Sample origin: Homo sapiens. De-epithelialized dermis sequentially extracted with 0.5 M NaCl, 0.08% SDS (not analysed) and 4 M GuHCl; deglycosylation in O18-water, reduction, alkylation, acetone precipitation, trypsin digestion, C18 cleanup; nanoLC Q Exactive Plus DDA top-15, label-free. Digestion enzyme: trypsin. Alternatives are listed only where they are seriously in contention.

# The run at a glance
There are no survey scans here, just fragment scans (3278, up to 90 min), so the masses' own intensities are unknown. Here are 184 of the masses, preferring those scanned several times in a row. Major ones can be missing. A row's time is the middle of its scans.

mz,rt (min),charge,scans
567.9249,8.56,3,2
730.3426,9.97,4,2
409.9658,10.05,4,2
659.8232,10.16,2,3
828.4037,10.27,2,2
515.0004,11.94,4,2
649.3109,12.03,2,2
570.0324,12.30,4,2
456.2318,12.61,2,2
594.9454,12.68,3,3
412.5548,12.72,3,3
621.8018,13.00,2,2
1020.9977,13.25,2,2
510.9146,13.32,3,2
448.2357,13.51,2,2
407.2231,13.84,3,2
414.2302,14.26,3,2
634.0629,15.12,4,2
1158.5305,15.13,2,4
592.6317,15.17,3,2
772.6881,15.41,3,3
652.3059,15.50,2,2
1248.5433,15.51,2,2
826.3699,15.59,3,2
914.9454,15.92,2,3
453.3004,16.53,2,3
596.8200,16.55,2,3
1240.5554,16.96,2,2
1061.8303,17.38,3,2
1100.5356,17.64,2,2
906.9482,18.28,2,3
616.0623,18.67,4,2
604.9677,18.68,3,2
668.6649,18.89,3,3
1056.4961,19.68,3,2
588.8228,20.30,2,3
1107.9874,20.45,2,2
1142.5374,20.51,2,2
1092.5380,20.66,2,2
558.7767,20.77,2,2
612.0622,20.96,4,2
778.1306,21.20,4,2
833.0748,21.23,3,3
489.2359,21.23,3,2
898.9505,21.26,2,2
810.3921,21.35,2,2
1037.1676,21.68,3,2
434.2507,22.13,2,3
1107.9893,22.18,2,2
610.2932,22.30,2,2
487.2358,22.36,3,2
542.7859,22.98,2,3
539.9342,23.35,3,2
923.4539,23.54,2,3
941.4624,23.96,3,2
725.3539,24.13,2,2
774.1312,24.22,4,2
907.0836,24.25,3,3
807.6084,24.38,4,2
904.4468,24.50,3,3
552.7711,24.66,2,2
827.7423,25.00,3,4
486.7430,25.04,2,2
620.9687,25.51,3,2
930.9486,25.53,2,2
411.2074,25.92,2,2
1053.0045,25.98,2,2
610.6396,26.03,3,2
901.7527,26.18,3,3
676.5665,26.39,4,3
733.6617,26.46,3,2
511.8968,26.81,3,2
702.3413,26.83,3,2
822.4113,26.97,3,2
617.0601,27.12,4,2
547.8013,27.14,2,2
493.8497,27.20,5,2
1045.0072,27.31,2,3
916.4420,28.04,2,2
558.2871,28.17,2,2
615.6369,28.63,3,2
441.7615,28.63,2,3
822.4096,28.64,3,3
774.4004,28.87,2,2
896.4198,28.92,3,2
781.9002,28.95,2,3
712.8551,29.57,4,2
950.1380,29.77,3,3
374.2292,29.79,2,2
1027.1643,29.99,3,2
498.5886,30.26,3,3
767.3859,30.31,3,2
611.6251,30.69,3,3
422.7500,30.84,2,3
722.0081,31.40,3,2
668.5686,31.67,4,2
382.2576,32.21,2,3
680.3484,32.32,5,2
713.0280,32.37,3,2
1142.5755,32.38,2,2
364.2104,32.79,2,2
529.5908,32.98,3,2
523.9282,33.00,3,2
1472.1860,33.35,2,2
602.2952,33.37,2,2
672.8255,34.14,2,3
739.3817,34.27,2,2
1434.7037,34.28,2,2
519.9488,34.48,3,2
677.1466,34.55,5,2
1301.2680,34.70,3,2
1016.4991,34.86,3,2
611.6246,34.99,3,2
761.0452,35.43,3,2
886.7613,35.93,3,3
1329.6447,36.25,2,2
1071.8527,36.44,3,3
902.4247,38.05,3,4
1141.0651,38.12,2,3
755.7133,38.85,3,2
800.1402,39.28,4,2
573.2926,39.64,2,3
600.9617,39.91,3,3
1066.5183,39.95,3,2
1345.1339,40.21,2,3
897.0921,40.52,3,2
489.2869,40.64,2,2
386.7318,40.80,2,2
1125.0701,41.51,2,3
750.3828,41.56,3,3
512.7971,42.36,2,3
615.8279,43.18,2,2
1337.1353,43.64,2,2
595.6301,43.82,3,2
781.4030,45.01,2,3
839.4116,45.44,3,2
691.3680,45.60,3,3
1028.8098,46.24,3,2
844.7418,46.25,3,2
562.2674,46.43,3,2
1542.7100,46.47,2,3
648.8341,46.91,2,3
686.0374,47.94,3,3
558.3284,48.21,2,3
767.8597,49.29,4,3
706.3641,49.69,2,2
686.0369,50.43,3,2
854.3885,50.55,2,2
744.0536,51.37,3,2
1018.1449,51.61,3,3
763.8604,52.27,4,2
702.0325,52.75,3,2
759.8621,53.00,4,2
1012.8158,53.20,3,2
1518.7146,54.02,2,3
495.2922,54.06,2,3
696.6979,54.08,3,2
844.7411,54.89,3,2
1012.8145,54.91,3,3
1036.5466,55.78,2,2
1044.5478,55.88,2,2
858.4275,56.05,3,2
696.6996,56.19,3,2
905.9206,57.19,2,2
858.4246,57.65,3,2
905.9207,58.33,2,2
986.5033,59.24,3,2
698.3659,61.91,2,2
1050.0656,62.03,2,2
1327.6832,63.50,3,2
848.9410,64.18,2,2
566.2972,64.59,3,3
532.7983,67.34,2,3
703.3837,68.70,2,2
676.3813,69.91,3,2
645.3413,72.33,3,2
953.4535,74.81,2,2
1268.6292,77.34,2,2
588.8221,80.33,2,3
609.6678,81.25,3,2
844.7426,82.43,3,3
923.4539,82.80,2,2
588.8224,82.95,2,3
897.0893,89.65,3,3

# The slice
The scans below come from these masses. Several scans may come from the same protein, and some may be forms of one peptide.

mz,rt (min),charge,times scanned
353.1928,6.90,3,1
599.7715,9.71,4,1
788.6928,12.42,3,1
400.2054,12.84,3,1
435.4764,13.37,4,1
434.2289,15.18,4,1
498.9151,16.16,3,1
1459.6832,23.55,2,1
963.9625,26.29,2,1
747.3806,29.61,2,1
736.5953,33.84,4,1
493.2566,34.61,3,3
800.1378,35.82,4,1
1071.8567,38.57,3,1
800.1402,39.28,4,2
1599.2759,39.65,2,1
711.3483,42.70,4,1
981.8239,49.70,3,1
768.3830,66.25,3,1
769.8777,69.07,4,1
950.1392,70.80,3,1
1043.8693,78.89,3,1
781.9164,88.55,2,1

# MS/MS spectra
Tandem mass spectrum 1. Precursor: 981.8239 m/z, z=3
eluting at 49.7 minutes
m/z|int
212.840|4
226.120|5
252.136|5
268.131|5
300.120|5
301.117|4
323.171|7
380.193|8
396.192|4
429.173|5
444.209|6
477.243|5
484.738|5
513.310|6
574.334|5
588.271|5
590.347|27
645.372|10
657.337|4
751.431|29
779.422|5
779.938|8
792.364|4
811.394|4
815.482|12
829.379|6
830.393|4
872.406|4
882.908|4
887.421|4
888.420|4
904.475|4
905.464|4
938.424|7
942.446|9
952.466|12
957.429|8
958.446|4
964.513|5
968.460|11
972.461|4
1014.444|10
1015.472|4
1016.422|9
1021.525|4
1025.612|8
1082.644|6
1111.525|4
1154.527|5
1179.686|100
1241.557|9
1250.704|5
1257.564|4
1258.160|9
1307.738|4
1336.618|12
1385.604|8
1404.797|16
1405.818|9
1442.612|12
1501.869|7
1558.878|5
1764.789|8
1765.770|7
Fragment assignments: no assignments
Sequence: not identified

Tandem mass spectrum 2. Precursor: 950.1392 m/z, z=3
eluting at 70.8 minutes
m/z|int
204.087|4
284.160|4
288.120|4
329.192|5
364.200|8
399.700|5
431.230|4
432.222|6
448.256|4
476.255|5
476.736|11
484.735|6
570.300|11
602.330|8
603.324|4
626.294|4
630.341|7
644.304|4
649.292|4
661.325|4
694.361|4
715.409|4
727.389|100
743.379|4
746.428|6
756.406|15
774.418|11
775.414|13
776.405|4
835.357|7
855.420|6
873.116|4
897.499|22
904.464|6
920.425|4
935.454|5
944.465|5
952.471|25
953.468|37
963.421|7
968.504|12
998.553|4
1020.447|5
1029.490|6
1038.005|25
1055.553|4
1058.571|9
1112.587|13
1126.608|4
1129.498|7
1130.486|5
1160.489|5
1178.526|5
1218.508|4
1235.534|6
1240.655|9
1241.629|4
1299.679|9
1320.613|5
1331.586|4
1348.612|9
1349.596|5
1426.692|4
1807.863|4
Fragment assignments:
- y3 +GPR, 329.192
- y6 +GPF, 630.341
- y7 +P, 727.389
- y7²⁺, 364.200
- y9 +GI, 897.499
- y11 +SA, 1055.553
- y12 +G, 1112.587
- y13 +Q, 1240.655
- y15 +GE, 1426.692
- y19, 1807.863
- y22²⁺ +P[Oxidation]GP, 1038.005
- b5, 476.255
- b7 +QG, 661.325
- b8 +L, 774.418
- b10 +P[Oxidation]G, 944.465
- y22-NH3²⁺, 1029.490
- b7-NH3, 644.304
- b8-H2O, 756.406
- a5, 448.256
- internal GLP[Oxidation], 284.160
Sequence: GFTGLQGLP[Oxidation]GPP[Oxidation]GPNGEQGSAGIPGPFGPR
Match confidence: 30%

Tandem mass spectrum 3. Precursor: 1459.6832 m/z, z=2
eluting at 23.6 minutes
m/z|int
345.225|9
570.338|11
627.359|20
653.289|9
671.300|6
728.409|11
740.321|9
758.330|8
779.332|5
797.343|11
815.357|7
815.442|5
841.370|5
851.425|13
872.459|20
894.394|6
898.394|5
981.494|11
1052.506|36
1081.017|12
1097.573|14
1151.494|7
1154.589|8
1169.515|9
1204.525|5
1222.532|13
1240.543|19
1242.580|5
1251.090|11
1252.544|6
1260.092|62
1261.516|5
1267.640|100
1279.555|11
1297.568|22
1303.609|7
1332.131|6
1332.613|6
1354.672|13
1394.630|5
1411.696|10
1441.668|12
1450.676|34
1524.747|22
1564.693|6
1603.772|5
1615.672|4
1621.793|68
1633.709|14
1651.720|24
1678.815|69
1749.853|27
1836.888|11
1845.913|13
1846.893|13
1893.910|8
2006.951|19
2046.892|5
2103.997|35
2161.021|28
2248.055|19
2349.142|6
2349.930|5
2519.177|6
Fragment assignments:
- y3 +GIR, 345.225
- y5 +PQ, 570.338
- y6 +G, 627.359
- y7 +T, 728.409
- y8 +S, 815.442
- y9 +G, 872.459
- y11 +PQ, 1097.573
- y12 +G, 1154.589
- y13 +P[Oxidation], 1267.640
- y14 +S, 1354.672
- y15 +G, 1411.696
- y16 +P[Oxidation], 1524.747
- y17 +P, 1621.793
- y18 +G, 1678.815
- y19 +A, 1749.853
- y20 +S, 1836.888
- y21 +G, 1893.910
- y22 +P[Oxidation], 2006.951
- y23 +P, 2103.997
- y23²⁺, 1052.506
- y24 +G, 2161.021
- y24²⁺, 1081.017
- y25 +S, 2248.055
- y28 +P[Oxidation]GT, 2519.177
- y28²⁺, 1260.092
- y29²⁺ +S, 1303.609
- y30²⁺ +G, 1332.131
- b8, 671.300
- b9 +S, 758.330
- b10 +G, 815.357
- b14, 1169.515
- b15 +A, 1240.543
- b16 +G, 1297.568
- b17 +P, 1394.630
- b19 +P[Oxidation]G, 1564.693
- b20 +S, 1651.720
- b24, 2046.892
- y17-H2O, 1603.772
- y28-H2O²⁺, 1251.090
- b8-H2O, 653.289
- b9-H2O, 740.321
- b10-H2O, 797.343
- b11-H2O, 894.394
- b14-H2O, 1151.494
- b15-H2O, 1222.532
- b16-H2O, 1279.555
- b20-H2O, 1633.709
- parent-H2O²⁺, 1450.676
Sequence: GPTGSP[Oxidation]GTSGPP[Oxidation]GSAGPP[Oxidation]GSP[Oxidation]GPQGSTGPQGIR
Match confidence: 70%

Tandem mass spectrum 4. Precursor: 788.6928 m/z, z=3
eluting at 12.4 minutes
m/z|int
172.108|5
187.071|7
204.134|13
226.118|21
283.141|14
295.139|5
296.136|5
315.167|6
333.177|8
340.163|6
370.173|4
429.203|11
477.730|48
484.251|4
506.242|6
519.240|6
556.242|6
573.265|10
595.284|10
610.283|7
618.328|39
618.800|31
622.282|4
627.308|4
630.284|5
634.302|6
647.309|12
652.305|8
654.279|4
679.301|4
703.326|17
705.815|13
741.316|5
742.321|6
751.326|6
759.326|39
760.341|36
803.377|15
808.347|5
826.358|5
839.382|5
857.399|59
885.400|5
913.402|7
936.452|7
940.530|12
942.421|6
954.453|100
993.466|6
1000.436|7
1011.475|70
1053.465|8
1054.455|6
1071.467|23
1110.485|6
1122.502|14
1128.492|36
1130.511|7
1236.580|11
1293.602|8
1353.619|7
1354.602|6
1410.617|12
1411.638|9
Fragment assignments:
- y2 +GK, 204.134
- y3 +E, 333.177
- y5 +GE, 519.240
- y7 +PS, 703.326
- y8 +G, 760.341
- y9 +P, 857.399
- y9²⁺, 429.203
- y10 +P, 954.453
- y10²⁺, 477.730
- y11 +G, 1011.475
- y11²⁺, 506.242
- y13 +PQ, 1236.580
- y13²⁺, 618.800
- y14 +G, 1293.602
- y14²⁺, 647.309
- y18²⁺, 803.377
- b2 +GE, 187.071
- b6, 573.265
- b7 +G, 630.284
- b8 +E, 759.326
- b10 +PG, 913.402
- b11 +S, 1000.436
- b12 +A, 1071.467
- b13 +G, 1128.492
- b16 +PQG, 1410.617
- b16²⁺, 705.815
- y3-H2O, 315.167
- y9-H2O, 839.382
- y11-H2O, 993.466
- y12-NH3, 1122.502
- y13-NH3²⁺, 610.283
- b8-H2O, 741.316
- b12-H2O, 1053.465
- b13-H2O, 1110.485
- a10, 885.400
- internal PQ, 226.118
- internal GPQ, 283.141
- internal GPQG, 340.163
- internal PGSAG, 370.173
Sequence: GESGNKGEPGSAGPQGPPGPSGEEGK
Match confidence: 99%

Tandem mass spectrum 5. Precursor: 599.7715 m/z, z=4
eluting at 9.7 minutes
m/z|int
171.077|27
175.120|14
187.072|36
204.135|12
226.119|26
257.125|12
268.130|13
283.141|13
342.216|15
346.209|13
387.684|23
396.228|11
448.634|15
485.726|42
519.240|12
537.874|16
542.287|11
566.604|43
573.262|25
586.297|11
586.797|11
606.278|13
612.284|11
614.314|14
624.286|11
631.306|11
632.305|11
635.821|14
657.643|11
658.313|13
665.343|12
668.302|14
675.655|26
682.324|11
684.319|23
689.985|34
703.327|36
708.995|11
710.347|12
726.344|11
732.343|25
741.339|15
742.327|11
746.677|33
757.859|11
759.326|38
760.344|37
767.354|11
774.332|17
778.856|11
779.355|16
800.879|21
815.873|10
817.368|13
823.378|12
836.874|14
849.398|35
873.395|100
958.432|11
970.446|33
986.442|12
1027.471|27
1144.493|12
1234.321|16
Fragment assignments:
- y2 +GK, 204.135
- y5 +GEE, 519.240
- y6 +S, 606.278
- y7 +P, 703.327
- y8 +G, 760.344
- y9 +P[Oxidation], 873.395
- y10 +P, 970.446
- y10²⁺, 485.726
- y11 +G, 1027.471
- b2 +GE, 187.072
- b6, 573.262
- b8 +GE, 759.326
- b13, 1144.493
- y8-H2O, 742.327
- internal AGP, 226.119
- internal GPP[Oxidation], 268.130
- internal GPQ, 283.141
Sequence: GESGNKGEP[Oxidation]GSAGPQGPP[Oxidation]GPSGEEGK
Match confidence: 40%

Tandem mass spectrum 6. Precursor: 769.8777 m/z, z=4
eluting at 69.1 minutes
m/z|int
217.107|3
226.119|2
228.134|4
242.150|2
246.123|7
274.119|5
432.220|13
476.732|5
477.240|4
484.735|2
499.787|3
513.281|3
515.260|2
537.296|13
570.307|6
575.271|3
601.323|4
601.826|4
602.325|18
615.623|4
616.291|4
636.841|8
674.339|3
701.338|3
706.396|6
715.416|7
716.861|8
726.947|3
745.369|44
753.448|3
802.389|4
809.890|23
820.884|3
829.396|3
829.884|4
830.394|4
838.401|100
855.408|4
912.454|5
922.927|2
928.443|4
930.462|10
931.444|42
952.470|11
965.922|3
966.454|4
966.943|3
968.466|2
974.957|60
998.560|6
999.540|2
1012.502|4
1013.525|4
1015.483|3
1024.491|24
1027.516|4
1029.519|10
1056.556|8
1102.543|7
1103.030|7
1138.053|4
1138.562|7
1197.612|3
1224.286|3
Fragment assignments:
- y6, 706.396
- y9²⁺ +PNR, 537.296
- y10²⁺ +Q, 601.323
- y11²⁺ +A, 636.841
- y12²⁺ +C[Carbamidomethyl], 716.861
- y13²⁺ +G, 745.369
- y14²⁺ +E, 809.890
- y15²⁺ +G, 838.401
- y16²⁺ +W, 931.444
- y17²⁺ +S, 974.957
- y18²⁺ +V, 1024.491
- y20²⁺ +GV, 1102.543
- y21²⁺ +A, 1138.053
- b9, 928.443
- b10 +V, 1027.516
- y9-NH3, 1056.556
- y15-H2O²⁺, 829.396
- y15-NH3²⁺, 829.884
- y16-NH3²⁺, 922.927
- y17-NH3²⁺, 966.454
- y18-H2O²⁺, 1015.483
- internal QP, 226.119
- internal AGV, 228.134
- internal LQ, 242.150
- internal SW-CO, 246.123
- internal SW, 274.119
- y10²⁺ 13C, 601.826
- y10²⁺ 13C2, 602.325
- y21²⁺ 13C, 1138.562
Sequence: VN[Deamidated]GTWLQAGVVSWGEGC[Carbamidomethyl]AQPNRPGIYTR as its M+2 isotope
Match confidence: 85%

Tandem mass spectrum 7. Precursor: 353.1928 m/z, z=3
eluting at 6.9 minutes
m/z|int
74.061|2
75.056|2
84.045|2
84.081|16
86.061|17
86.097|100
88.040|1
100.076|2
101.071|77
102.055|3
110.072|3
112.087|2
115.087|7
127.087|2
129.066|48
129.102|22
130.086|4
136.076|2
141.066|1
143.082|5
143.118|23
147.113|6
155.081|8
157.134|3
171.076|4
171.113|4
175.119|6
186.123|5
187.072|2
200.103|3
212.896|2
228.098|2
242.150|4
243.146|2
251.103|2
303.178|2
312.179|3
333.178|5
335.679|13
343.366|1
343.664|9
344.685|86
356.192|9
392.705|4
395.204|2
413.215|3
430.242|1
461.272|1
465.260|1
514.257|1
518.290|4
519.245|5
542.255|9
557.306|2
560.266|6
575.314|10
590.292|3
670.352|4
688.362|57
Fragment assignments:
- y1 +K, 147.113
- y1²⁺, 74.061
- y3 +GE, 333.178
- y4 +K, 461.272
- y5 +G, 518.290
- y6 +G, 575.314
- y7 +P[Oxidation], 688.362
- y7²⁺, 344.685
- y10²⁺ +AGI, 465.260
- b2 +GA, 129.066
- b3 +A, 200.103
- y1-H2O, 129.102
- y1-NH3, 130.086
- y6-H2O, 557.306
- y7-H2O, 670.352
- y7-H2O²⁺, 335.679
- a2, 101.071
- internal AA-CO, 115.087
- internal AA, 143.082
- internal GI-CO, 143.118
- internal P[Oxidation]G, 171.076
- internal GI, 171.113
- internal GK, 186.123
- internal GE, 187.072
- internal P[Oxidation]GG, 228.098
- internal AGI, 242.150
- internal GGK, 243.146
- internal P[Oxidation]GGK, 356.192
- internal P[Oxidation]GGKG, 413.215
- internal P[Oxidation]GGKGE, 542.255
- Imm-E-H2O, 84.045
- Imm-K-NH3, 84.081
- Imm-L/I, 86.097
- Imm-E, 102.055
Sequence: GAAGIP[Oxidation]GGKGEK
Match confidence: 90%

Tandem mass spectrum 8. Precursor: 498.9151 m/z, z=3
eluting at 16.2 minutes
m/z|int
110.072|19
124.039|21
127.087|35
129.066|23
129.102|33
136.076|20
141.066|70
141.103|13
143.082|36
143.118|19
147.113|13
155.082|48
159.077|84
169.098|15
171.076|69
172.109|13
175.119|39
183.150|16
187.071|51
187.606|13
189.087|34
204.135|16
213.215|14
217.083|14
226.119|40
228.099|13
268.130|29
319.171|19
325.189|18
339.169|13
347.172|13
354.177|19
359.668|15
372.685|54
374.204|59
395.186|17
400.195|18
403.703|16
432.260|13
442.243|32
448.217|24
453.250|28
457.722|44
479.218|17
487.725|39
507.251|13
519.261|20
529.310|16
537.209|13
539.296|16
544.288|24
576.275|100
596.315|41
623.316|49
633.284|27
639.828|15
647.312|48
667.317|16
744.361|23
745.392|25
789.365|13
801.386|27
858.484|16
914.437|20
Fragment assignments:
- y1 +R, 175.119
- y3 +GD, 347.172
- y4 +T, 448.217
- y5 +A, 519.261
- y6 +G, 576.275
- y7 +A, 647.312
- y8 +P, 744.361
- y8²⁺, 372.685
- y9 +G, 801.386
- y10 +P[Oxidation], 914.437
- y10²⁺, 457.722
- b2 +GA, 129.066
- b3 +P, 226.119
- b5 +GA, 354.177
- b6 +V, 453.250
- internal P[Oxidation]GP, 268.130
- internal PGAV, 325.189
- internal AP[Oxidation]GP, 339.169
Sequence: GAPGAVGAP[Oxidation]GPAGATGDR
Match confidence: 90%

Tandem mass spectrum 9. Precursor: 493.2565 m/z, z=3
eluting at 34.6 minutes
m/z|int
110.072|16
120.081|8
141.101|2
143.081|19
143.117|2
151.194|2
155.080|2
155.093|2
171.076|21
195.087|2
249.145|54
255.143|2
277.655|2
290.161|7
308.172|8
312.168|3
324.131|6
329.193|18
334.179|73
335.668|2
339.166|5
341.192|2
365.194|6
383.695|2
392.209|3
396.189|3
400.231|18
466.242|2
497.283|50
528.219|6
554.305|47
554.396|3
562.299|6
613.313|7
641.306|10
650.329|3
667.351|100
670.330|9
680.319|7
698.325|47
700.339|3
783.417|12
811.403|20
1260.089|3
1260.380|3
Fragment assignments:
- y3 +GPR, 329.193
- y4 +A, 400.231
- y5 +P, 497.283
- y5²⁺, 249.145
- y6 +G, 554.305
- y6²⁺, 277.655
- y7 +P[Oxidation], 667.351
- y7²⁺, 334.179
- b3 +GLH, 308.172
- b4 +G, 365.194
- b6 +EF, 641.306
- b7 +G, 698.325
- b8 +L, 811.403
- y2-NH3, 255.143
- y3-NH3, 312.168
- y7-NH3, 650.329
- b3-H2O, 290.161
- b7-H2O, 680.319
- a2, 143.117
- a7, 670.330
- a8, 783.417
- internal P[Oxidation]G-CO, 143.081
- internal GP, 155.080
- internal P[Oxidation]G, 171.076
- internal HG, 195.087
- internal HGE, 324.131
- internal P[Oxidation]GPA, 339.166
- internal P[Oxidation]GPAG, 396.189
- Imm-H, 110.072
- Imm-F, 120.081
Sequence: GLHGEFGLP[Oxidation]GPAGPR
Match confidence: 90%

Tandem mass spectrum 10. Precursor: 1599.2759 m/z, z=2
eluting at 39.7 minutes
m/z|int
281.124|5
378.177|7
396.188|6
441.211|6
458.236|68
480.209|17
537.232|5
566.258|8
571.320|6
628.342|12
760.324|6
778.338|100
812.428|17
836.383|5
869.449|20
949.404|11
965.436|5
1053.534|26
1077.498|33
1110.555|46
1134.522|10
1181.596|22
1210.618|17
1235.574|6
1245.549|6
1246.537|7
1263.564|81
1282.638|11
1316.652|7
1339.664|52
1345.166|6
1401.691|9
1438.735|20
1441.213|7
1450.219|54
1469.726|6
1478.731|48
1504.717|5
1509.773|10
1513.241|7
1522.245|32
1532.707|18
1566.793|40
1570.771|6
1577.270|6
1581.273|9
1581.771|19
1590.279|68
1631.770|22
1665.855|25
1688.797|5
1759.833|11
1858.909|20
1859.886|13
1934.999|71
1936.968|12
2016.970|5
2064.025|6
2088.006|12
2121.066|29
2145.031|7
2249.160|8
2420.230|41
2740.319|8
Fragment assignments:
- y4, 458.236
- y5 +L, 571.320
- y6 +G, 628.342
- y8 +PS, 812.428
- y9 +G, 869.449
- y11 +PS, 1053.534
- y12 +G, 1110.555
- y13 +A, 1181.596
- y14 +T, 1282.638
- y15 +G, 1339.664
- y16 +V, 1438.735
- y17 +A, 1509.773
- y18 +G, 1566.793
- y19 +V, 1665.855
- y22 +P[Oxidation]GV, 1934.999
- y23 +E, 2064.025
- y24 +G, 2121.066
- y25 +K, 2249.160
- y27 +GN, 2420.230
- y27²⁺, 1210.618
- y29²⁺ +PD, 1316.652
- y30²⁺ +G, 1345.166
- y31²⁺ +P[Oxidation], 1401.691
- y32²⁺ +P, 1450.219
- y33²⁺ +G, 1478.731
- y34²⁺ +S, 1522.245
- y35²⁺ +P, 1570.771
- b5, 396.188
- b7 +P[Oxidation]G, 566.258
- b9 +PD, 778.338
- b11 +GN, 949.404
- b12 +K, 1077.498
- b13 +G, 1134.522
- b14 +E, 1263.564
- b17 +P[Oxidation]GV, 1532.707
- b18 +V, 1631.770
- b19 +G, 1688.797
- b20 +A, 1759.833
- b21 +V, 1858.909
- b23 +GT, 2016.970
- b24 +A, 2088.006
- b25 +G, 2145.031
- b32, 2740.319
- y4-NH3, 441.211
- y32-H2O²⁺, 1441.213
- y33-H2O²⁺, 1469.726
- y34-H2O²⁺, 1513.241
- b4-H2O, 281.124
- b5-H2O, 378.177
- b9-H2O, 760.324
- b14-H2O, 1245.549
- b14-NH3, 1246.537
- b19-NH3²⁺, 836.383
- a14, 1235.574
- a17, 1504.717
- parent-H2O²⁺, 1590.279
- internal PP[Oxidation]GPD, 480.209
- internal PP[Oxidation]GPDG, 537.232
Sequence: GPSGPP[Oxidation]GPDGNKGEP[Oxidation]GVVGAVGTAGPSGPSGLPGER
Match confidence: 75%

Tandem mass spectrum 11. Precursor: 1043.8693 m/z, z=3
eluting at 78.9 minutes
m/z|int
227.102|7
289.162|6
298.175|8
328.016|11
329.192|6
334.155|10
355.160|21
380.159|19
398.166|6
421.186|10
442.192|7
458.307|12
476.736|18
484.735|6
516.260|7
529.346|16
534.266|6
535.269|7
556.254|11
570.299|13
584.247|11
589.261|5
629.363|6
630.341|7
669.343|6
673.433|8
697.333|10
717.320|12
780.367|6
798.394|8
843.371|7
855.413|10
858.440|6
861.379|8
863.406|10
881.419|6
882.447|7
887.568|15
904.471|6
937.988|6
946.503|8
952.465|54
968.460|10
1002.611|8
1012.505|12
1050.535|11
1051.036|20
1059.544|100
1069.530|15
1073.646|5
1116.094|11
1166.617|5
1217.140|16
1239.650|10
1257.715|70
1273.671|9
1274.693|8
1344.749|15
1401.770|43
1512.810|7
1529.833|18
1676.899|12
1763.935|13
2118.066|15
Fragment assignments: no assignments
Sequence: unidentified

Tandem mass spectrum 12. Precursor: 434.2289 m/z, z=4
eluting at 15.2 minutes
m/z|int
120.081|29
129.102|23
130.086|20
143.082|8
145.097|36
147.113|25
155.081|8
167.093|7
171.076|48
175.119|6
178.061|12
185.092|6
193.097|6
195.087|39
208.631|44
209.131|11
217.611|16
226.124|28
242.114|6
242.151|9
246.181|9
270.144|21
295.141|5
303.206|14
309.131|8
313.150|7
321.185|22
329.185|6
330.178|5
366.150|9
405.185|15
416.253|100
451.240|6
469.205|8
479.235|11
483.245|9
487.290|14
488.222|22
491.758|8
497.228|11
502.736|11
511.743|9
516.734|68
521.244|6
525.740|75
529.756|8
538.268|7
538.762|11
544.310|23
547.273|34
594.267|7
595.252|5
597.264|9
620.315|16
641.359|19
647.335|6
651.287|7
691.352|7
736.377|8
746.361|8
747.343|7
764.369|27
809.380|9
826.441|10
Fragment assignments: no assignments
Sequence: unknown

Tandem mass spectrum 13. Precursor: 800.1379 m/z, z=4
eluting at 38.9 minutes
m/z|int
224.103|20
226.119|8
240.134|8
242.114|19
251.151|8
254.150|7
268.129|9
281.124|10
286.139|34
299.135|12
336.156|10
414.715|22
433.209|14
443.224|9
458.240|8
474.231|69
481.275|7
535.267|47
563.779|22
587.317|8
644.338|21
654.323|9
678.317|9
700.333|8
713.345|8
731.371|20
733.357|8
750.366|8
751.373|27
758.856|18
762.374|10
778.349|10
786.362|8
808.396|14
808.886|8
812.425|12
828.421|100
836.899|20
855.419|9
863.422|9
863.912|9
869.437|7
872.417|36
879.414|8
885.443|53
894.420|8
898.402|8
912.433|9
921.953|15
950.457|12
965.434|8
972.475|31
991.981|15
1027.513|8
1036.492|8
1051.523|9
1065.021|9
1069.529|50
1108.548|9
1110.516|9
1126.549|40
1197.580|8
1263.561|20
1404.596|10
Fragment assignments:
- y4, 474.231
- y5 +L, 587.317
- y6 +G, 644.338
- y7 +S, 731.371
- y8 +P, 828.421
- y8²⁺, 414.715
- y9 +G, 885.443
- y9²⁺, 443.224
- y10 +S, 972.475
- y11 +P, 1069.529
- y11²⁺, 535.267
- y12 +G, 1126.549
- y12²⁺, 563.779
- y13 +A, 1197.580
- b3 +GPS, 242.114
- b4 +G, 299.135
- b14, 1263.561
- b17²⁺ +PGV, 758.856
- b18²⁺ +V, 808.396
- b19²⁺ +G, 836.899
- b20²⁺ +A, 872.417
- b21²⁺ +V, 921.953
- b22²⁺ +G, 950.457
- b25²⁺ +TAG, 1065.021
- y11-H2O, 1051.523
- y12-H2O, 1108.548
- b3-H2O, 224.103
- b4-H2O, 281.124
- b20-H2O²⁺, 863.422
- b20-NH3²⁺, 863.912
- b23-H2O²⁺, 991.981
- internal AGP, 226.119
- internal PGV, 254.150
- internal GPP[Oxidation], 268.129
- internal PGVVGA, 481.275
Sequence: GPSGPP[Oxidation]GPDGNKGEPGVVGAVGTAGPSGPSGLP[Oxidation]GER
Match confidence: 30%

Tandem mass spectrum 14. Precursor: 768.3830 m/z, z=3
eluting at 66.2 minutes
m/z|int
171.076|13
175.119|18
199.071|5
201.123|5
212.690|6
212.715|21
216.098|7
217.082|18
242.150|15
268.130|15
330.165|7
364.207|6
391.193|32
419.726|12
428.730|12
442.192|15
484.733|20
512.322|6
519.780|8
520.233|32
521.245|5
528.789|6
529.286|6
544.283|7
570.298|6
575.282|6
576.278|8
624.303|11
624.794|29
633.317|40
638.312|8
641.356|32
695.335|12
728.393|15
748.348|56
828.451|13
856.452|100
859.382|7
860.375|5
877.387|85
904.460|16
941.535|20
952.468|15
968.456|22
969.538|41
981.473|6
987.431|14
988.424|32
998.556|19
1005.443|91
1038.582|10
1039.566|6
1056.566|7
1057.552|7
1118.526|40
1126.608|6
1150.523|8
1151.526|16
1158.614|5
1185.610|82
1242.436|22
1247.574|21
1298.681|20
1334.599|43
Fragment assignments:
- y1 +R, 175.119
- y3 +SE, 391.193
- y4 +E, 520.233
- y5 +L, 633.317
- y6 +D, 748.348
- y7 +E, 877.387
- y8 +Q, 1005.443
- y9 +L, 1118.526
- y10 +E, 1247.574
- y11 +S, 1334.599
- b4, 512.322
- b5 +E, 641.356
- b6 +S, 728.393
- b7 +Q, 856.452
- b7²⁺, 428.730
- b8 +I, 969.538
- b9 +S, 1056.566
- b9²⁺, 528.789
- b10 +E, 1185.610
- b11 +L, 1298.681
- y7-H2O, 859.382
- y7-NH3, 860.375
- y8-H2O, 987.431
- y8-NH3, 988.424
- b7-H2O²⁺, 419.726
- b9-H2O²⁺, 519.780
- a7, 828.451
- a8, 941.535
- internal ES-H2O, 199.071
- internal IS, 201.123
- internal SQ, 216.098
- internal ES, 217.082
- internal QI, 242.150
- internal LES, 330.165
- b9²⁺ 13C, 529.286
Sequence: IRELESQISELQEDLESER
Match confidence: 99%

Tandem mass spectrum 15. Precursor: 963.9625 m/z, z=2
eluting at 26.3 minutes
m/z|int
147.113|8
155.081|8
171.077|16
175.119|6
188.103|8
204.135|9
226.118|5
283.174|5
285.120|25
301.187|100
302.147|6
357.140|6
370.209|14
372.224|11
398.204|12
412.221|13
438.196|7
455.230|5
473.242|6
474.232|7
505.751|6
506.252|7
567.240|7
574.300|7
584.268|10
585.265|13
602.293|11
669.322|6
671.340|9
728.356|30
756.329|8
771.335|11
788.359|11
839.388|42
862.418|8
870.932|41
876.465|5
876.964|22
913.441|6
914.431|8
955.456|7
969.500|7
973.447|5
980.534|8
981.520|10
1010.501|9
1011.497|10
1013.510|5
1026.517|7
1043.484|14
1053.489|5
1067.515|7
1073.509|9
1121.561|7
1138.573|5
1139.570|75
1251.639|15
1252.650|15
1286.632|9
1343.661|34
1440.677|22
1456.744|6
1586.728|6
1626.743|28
Fragment assignments:
- y1 +K, 147.113
- y2 +G, 204.135
- y3 +P, 301.187
- y5 +GD, 473.242
- y7 +PT, 671.340
- y8 +G, 728.356
- y10 +P[Oxidation]K, 969.500
- y11 +G, 1026.517
- y12 +P[Oxidation], 1139.570
- y13 +F, 1286.632
- y14 +G, 1343.661
- y15 +I, 1456.744
- y18²⁺ +P[Oxidation]GN, 870.932
- b4, 357.140
- b6 +NI, 584.268
- b8 +GF, 788.359
- b17, 1626.743
- y3-H2O, 283.174
- y4-H2O, 398.204
- y5-H2O, 455.230
- y12-H2O, 1121.561
- y18-NH3²⁺, 862.418
- b6-NH3, 567.240
- b8-NH3, 771.335
- parent-NH3²⁺, 955.456
- internal GP, 155.081
- internal P[Oxidation]G, 171.077
- internal P[Oxidation]GN, 285.120
- internal P[Oxidation]GP[Oxidation]K, 412.221
- internal P[Oxidation]GNIGF, 602.293
Sequence: GEP[Oxidation]GNIGFP[Oxidation]GP[Oxidation]KGPTGDPGK
Match confidence: 70%

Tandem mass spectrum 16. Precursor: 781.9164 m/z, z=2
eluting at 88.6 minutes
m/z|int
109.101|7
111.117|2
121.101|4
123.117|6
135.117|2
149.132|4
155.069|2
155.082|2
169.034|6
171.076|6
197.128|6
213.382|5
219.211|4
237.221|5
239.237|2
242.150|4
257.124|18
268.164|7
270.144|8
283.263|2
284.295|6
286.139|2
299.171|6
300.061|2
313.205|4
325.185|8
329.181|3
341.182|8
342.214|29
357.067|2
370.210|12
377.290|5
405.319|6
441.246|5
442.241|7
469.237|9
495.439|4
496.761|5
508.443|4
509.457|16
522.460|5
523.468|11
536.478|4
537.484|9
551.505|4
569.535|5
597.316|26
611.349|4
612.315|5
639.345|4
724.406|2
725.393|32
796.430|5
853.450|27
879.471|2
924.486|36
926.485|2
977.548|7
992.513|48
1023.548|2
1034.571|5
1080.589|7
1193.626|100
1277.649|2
Fragment assignments:
- y4, 442.241
- y7 +P[Oxidation]GL, 725.393
- y8 +A, 796.430
- y9 +G, 853.450
- y10 +A, 924.486
- y11 +V, 1023.548
- y13 +P[Oxidation]G, 1193.626
- y13²⁺, 597.316
- b4, 257.124
- b5 +L, 370.210
- b8 +P[Oxidation]GV, 639.345
- a5, 342.214
- a8, 611.349
- internal GP, 155.082
- internal P[Oxidation]G, 171.076
- internal AGL, 242.150
- internal P[Oxidation]GV, 270.144
- internal VAGA, 299.171
- internal GLP[Oxidation]G, 341.182
- internal P[Oxidation]GVAGA, 469.237
Sequence: GAAGLP[Oxidation]GVAGAP[Oxidation]GLP[Oxidation]GPR
Match confidence: 70%

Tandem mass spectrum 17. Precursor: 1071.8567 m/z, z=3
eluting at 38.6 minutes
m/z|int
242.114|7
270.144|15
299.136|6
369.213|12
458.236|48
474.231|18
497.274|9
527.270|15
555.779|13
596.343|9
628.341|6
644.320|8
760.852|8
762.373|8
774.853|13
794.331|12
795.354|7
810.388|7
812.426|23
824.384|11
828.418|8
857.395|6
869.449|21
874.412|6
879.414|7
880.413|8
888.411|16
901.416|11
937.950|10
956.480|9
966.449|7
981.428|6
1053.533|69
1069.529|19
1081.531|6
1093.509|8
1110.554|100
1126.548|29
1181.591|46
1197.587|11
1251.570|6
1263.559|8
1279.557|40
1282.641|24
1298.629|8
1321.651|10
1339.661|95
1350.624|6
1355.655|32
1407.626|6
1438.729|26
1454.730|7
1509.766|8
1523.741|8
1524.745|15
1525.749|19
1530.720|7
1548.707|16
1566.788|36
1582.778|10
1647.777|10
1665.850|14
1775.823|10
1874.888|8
Fragment assignments:
- y4, 458.236
- y6 +GL, 628.341
- y8 +PS, 812.426
- y9 +G, 869.449
- y10 +S, 956.480
- y11 +P, 1053.533
- y11²⁺, 527.270
- y12 +G, 1110.554
- y12²⁺, 555.779
- y13 +A, 1181.591
- y14 +T, 1282.641
- y15 +G, 1339.661
- y16 +V, 1438.729
- y17 +A, 1509.766
- y18 +G, 1566.788
- y19 +V, 1665.850
- b3 +GPS, 242.114
- b4 +G, 299.136
- b9, 794.331
- b14, 1279.557
- b17 +P[Oxidation]GV, 1548.707
- b17²⁺, 774.853
- b18²⁺ +V, 824.384
- b20 +GA, 1775.823
- b20²⁺, 888.411
- b21 +V, 1874.888
- b21²⁺, 937.950
- y15-H2O, 1321.651
- b20-H2O²⁺, 879.414
- internal P[Oxidation]GV, 270.144
- internal P[Oxidation]GVV, 369.213
- internal P[Oxidation]GVVGA, 497.274
Sequence: GPSGP[Oxidation]P[Oxidation]GPDGNKGEP[Oxidation]GVVGAVGTAGPSGPSGLPGER
Match confidence: 35%
Not ruled out: GPSGPP[Oxidation]GP[Oxidation]DGNKGEP[Oxidation]GVVGAVGTAGPSGPSGLPGER - 35%

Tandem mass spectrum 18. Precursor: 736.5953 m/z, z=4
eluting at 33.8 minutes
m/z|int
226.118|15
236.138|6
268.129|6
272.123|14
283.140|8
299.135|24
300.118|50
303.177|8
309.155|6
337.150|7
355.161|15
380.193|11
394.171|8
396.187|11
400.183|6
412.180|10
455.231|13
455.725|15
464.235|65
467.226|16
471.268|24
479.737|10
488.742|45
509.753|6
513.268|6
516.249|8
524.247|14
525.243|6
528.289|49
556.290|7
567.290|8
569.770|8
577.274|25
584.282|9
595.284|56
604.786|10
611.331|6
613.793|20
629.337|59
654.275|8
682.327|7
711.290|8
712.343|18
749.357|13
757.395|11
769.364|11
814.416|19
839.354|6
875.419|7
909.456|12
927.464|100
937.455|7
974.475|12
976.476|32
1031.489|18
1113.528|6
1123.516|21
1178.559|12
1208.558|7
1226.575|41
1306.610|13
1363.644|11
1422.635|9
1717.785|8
Fragment assignments:
- y3 +GAR, 303.177
- y5 +PA, 471.268
- y5²⁺, 236.138
- y6 +G, 528.289
- y7 +T, 629.337
- y8 +Q, 757.395
- y9 +G, 814.416
- y10 +P[Oxidation], 927.464
- y10²⁺, 464.235
- y12 +GE, 1113.528
- y13 +P[Oxidation], 1226.575
- y13²⁺, 613.793
- b3 +GPP[Oxidation], 268.129
- b5 +GA, 396.187
- b6 +A, 467.226
- b7 +G, 524.247
- b8 +A, 595.284
- b10 +PG, 749.357
- b12 +PQ, 974.475
- b13 +G, 1031.489
- b14 +F, 1178.559
- b15 +Q, 1306.610
- b16 +G, 1363.644
- b20, 1717.785
- y7-H2O, 611.331
- y10-H2O, 909.456
- y10-H2O²⁺, 455.231
- y10-NH3²⁺, 455.725
- y13-H2O, 1208.558
- y13-H2O²⁺, 604.786
- b8-H2O, 577.274
- a8, 567.290
- internal PQ, 226.118
- internal GPQ, 283.140
- internal P[Oxidation]GQ, 299.135
- internal GEP[Oxidation], 300.118
- internal PAGE, 355.161
- internal PGPQ, 380.193
- internal P[Oxidation]GQT, 400.183
- internal PGPQGF, 584.282
Sequence: GPP[Oxidation]GAAGAPGPQGFQGPAGEP[Oxidation]GEP[Oxidation]GQTGPAGAR
Match confidence: 70%

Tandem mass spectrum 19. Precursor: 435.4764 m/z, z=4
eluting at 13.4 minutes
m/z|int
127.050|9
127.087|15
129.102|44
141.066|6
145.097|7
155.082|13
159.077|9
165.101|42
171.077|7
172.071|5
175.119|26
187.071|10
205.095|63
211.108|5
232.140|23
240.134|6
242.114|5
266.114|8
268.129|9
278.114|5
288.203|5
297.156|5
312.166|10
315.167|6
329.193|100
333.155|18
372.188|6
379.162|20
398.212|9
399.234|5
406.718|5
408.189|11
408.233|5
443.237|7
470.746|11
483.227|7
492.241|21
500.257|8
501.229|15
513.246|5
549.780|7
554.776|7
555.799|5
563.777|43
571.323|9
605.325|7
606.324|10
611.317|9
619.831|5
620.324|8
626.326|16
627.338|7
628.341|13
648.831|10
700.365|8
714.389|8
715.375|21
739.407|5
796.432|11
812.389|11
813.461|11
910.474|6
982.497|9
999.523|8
Fragment assignments:
- y1 +R, 175.119
- y2 +G, 232.140
- y3 +P, 329.193
- y3²⁺, 165.101
- y4 +N, 443.237
- y5 +G, 500.257
- y12²⁺, 619.831
- b2 +GE, 187.071
- b3 +K, 315.167
- b4 +G, 372.188
- b5 +E, 501.229
- b9²⁺, 470.746
- b11²⁺ +GE, 563.777
- b12²⁺ +I, 620.324
- b13²⁺ +G, 648.831
- y3-NH3, 312.166
- b3-H2O, 297.156
- b5-H2O²⁺, 242.114
- b11-H2O²⁺, 554.776
- b12-H2O²⁺, 611.317
- a2, 159.077
- internal PG-CO, 127.087
- internal PG, 155.082
- internal P[Oxidation]G, 171.077
- internal GN, 172.071
- internal P[Oxidation]GLRGE, 626.326
Sequence: GEKGEP[Oxidation]GLRGEIGNPGR
Match confidence: 70%

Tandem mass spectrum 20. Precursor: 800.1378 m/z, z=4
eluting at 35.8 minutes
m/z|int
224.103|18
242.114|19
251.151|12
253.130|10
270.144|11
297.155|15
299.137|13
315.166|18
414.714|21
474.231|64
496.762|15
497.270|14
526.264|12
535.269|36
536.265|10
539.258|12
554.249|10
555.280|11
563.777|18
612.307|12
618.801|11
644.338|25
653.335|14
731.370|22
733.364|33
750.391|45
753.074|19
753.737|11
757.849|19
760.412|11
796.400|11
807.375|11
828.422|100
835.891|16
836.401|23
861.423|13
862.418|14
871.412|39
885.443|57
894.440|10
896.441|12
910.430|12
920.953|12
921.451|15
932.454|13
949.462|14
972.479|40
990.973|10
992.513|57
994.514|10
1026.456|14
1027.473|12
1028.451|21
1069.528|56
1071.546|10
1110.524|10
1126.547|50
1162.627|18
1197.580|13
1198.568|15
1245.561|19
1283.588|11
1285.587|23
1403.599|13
Fragment assignments:
- y4, 474.231
- y6 +GL, 644.338
- y7 +S, 731.370
- y8 +P, 828.422
- y8²⁺, 414.714
- y9 +G, 885.443
- y10 +S, 972.479
- y11 +P, 1069.528
- y11²⁺, 535.269
- y12 +G, 1126.547
- y12²⁺, 563.777
- y13 +A, 1197.580
- y25³⁺, 750.391
- b3 +GPS, 242.114
- b4 +G, 299.137
- b12²⁺, 539.258
- y11-H2O²⁺, 526.264
- b3-H2O, 224.103
- b14-H2O, 1245.561
- internal KGE-H2O, 297.155
- internal KGE, 315.166
Sequence: GPSGPP[Oxidation]GPDGNKGEPGVVGAVGTAGPSGPSGLP[Oxidation]GER
Match confidence: 25%
Not ruled out: GPSGPPGPDGNKGEP[Oxidation]GVVGAVGTAGPSGPSGLP[Oxidation]GER - 10%

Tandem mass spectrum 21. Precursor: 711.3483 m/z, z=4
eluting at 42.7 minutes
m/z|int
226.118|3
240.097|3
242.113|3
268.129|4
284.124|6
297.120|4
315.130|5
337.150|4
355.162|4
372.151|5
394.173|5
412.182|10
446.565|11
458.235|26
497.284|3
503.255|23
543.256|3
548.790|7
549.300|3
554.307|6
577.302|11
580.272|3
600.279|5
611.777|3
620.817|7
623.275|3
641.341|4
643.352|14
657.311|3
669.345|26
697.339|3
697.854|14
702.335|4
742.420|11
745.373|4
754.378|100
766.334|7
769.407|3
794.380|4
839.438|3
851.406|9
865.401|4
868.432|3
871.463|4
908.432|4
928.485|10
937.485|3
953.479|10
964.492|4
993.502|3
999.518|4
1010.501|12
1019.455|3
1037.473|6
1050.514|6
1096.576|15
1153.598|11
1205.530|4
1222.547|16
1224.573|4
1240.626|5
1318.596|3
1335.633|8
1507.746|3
Fragment assignments:
- y4, 458.235
- y6 +GK, 643.352
- y7 +V, 742.420
- y8 +E, 871.463
- y9 +G, 928.485
- y10 +A, 999.518
- y11 +P, 1096.576
- y11²⁺, 548.790
- y12 +G, 1153.598
- y12²⁺, 577.302
- y13 +S, 1240.626
- y13²⁺, 620.817
- y14²⁺ +P, 669.345
- y14³⁺, 446.565
- y15²⁺ +G, 697.854
- y16 +P[Oxidation], 1507.746
- y16²⁺, 754.378
- y16³⁺, 503.255
- y18²⁺ +GL, 839.438
- b3 +GEQ, 315.130
- b4 +G, 372.151
- b7 +PPG, 623.275
- b11, 1037.473
- b13 +QG, 1222.547
- b14 +L, 1335.633
- y16-H2O²⁺, 745.373
- b3-H2O, 297.120
- b11-H2O, 1019.455
- b13-NH3, 1205.530
- b14-NH3, 1318.596
- internal GPA, 226.118
- internal GPS, 242.113
- internal GPP[Oxidation], 268.129
- internal PGE, 284.124
- internal P[Oxidation]GPS, 355.162
- internal EQGP, 412.182
- internal PP[Oxidation]GFQ, 543.256
- internal PP[Oxidation]GFQG, 600.279
Sequence: GEQGPPGPP[Oxidation]GFQGLP[Oxidation]GPSGPAGEVGKPGER
Match confidence: 60%
Not ruled out: GEQGPP[Oxidation]GPPGFQGLP[Oxidation]GPSGPAGEVGKPGER - 10%

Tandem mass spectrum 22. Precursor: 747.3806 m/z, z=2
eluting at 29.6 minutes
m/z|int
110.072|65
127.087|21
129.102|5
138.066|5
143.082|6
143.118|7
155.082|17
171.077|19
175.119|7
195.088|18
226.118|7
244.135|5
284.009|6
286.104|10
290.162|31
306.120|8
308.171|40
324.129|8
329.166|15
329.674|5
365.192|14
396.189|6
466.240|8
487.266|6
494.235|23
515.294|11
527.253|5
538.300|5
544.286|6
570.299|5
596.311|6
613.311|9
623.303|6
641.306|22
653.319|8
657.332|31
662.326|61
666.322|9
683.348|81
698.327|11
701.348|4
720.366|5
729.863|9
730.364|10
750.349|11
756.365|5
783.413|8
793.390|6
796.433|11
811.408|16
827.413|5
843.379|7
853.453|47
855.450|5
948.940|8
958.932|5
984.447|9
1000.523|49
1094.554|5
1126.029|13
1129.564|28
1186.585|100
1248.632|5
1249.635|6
Fragment assignments:
- y1 +R, 175.119
- y6, 570.299
- y7 +P[Oxidation], 683.348
- y8 +L, 796.433
- y9 +G, 853.453
- y10 +F, 1000.523
- y11 +E, 1129.564
- y12 +G, 1186.585
- y13²⁺ +H, 662.326
- b3 +GLH, 308.171
- b4 +G, 365.192
- b5 +E, 494.235
- b6 +F, 641.306
- b7 +G, 698.327
- b8 +L, 811.408
- y7-NH3, 666.322
- y13-H2O²⁺, 653.319
- b3-H2O, 290.162
- a2, 143.118
- a5, 466.240
- a6, 613.311
- a8, 783.413
- internal GP-CO, 127.087
- internal P[Oxidation]G-CO, 143.082
- internal GP, 155.082
- internal P[Oxidation]G, 171.077
- internal HG, 195.088
- internal GPA, 226.118
- internal HGE-H2O, 306.120
- internal HGE, 324.129
- internal P[Oxidation]GPAG, 396.189
- Imm-H, 110.072
Sequence: GLHGEFGLP[Oxidation]GPAGP[Oxidation]R
Match confidence: 35%
Not ruled out: GLHGEFGLP[Oxidation]GP[Oxidation]AGPR - 35%

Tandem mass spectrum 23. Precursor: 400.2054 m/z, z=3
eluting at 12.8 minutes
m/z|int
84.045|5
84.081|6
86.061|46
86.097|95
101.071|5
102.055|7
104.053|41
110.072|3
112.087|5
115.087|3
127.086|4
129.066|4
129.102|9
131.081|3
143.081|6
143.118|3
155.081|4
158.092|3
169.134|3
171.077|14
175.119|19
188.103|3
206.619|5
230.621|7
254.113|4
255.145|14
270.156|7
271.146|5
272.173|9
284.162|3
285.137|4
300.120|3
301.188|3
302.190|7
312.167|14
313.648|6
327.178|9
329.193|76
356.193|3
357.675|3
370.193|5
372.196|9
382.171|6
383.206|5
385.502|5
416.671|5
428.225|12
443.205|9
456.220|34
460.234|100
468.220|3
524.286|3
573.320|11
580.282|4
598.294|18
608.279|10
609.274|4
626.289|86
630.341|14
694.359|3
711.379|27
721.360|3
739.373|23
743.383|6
Fragment assignments:
- y1 +R, 175.119
- y2 +P, 272.173
- y3 +G, 329.193
- y4 +M, 460.234
- y4²⁺, 230.621
- y5 +L, 573.320
- y6 +G, 630.341
- b3 +LGP[Oxidation], 284.162
- b7, 626.289
- b8 +L, 739.373
- y1-NH3, 158.092
- y2-NH3, 255.145
- y3-NH3, 312.167
- y4-NH3, 443.205
- b7-H2O, 608.279
- b8-H2O, 721.360
- a2, 143.118
- internal GP-CO, 127.086
- internal GP[Oxidation]-CO, 143.081
- internal GP, 155.081
- internal GP[Oxidation], 171.077
- Imm-L/I, 86.097
- Imm-M, 104.053
- Imm-R-NH3, 112.087
Sequence: LGP[Oxidation]GPMGLMGPR
Match confidence: 85%

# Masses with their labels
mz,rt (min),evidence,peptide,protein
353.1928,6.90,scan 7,GAAGIP[Oxidation]GGKGEK,COL1A2
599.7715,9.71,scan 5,GESGNKGEP[Oxidation]GSAGPQGPP[Oxidation]GPSGEEGK (only a guess),"COL1A2, if the peptide is right"
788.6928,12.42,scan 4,GESGNKGEPGSAGPQGPPGPSGEEGK,COL1A2
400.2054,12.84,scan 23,LGP[Oxidation]GPMGLMGPR,COL1A2
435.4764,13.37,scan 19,GEKGEP[Oxidation]GLRGEIGNPGR (uncertain),"COL1A2, if the peptide is right"
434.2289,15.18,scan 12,unknown,-
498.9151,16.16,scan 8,GAPGAVGAP[Oxidation]GPAGATGDR,COL1A2
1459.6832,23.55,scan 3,GPTGSP[Oxidation]GTSGPP[Oxidation]GSAGPP[Oxidation]GSP[Oxidation]GPQGSTGPQGIR (uncertain),"COL5A2, if the peptide is right"
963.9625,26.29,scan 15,GEP[Oxidation]GNIGFP[Oxidation]GP[Oxidation]KGPTGDPGK (uncertain),"COL1A2, if the peptide is right"
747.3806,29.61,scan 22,GLHGEFGLP[Oxidation]GPAGP[Oxidation]R (only a guess),"COL1A2, if the peptide is right"
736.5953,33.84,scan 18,GPP[Oxidation]GAAGAPGPQGFQGPAGEP[Oxidation]GEP[Oxidation]GQTGPAGAR (uncertain),"COL1A2, if the peptide is right"
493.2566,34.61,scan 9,GLHGEFGLP[Oxidation]GPAGPR,COL1A2
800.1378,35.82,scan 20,GPSGPP[Oxidation]GPDGNKGEPGVVGAVGTAGPSGPSGLP[Oxidation]GER (only a guess),"COL1A2, if the peptide is right"
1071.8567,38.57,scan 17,GPSGP[Oxidation]P[Oxidation]GPDGNKGEP[Oxidation]GVVGAVGTAGPSGPSGLPGER (only a guess),"COL1A2, if the peptide is right"
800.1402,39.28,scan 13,GPSGPP[Oxidation]GPDGNKGEPGVVGAVGTAGPSGPSGLP[Oxidation]GER (only a guess),"COL1A2, if the peptide is right"
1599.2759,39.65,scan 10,GPSGPP[Oxidation]GPDGNKGEP[Oxidation]GVVGAVGTAGPSGPSGLPGER (uncertain),"COL1A2, if the peptide is right"
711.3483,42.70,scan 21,GEQGPPGPP[Oxidation]GFQGLP[Oxidation]GPSGPAGEVGKPGER (uncertain),"COL1A2, if the peptide is right"
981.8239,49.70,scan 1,unknown,-
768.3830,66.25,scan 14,IRELESQISELQEDLESER,MYH9
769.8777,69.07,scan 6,VN[Deamidated]GTWLQAGVVSWGEGC[Carbamidomethyl]AQPNRPGIYTR as its M+2 isotope,TPSB2 (or a close relative)
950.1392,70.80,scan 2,GFTGLQGLP[Oxidation]GPP[Oxidation]GPNGEQGSAGIPGPFGPR (only a guess),"COL5A2, if the peptide is right"
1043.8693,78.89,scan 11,unknown,-
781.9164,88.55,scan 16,GAAGLP[Oxidation]GVAGAP[Oxidation]GLP[Oxidation]GPR (uncertain),"COL1A2, if the peptide is right"

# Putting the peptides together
- Scans 4, 7, 8, 9 and 23: 5 peptides of Collagen alpha-2(I) chain (COL1A2, P08123). These scans cover residues 88-99, 355-380, 574-588, 646-657 and 676-693 of its 1366 residues. Scans 5, 10, 13, 15, 16, 17, 18, 19, 20, 21 and 22 may belong here too.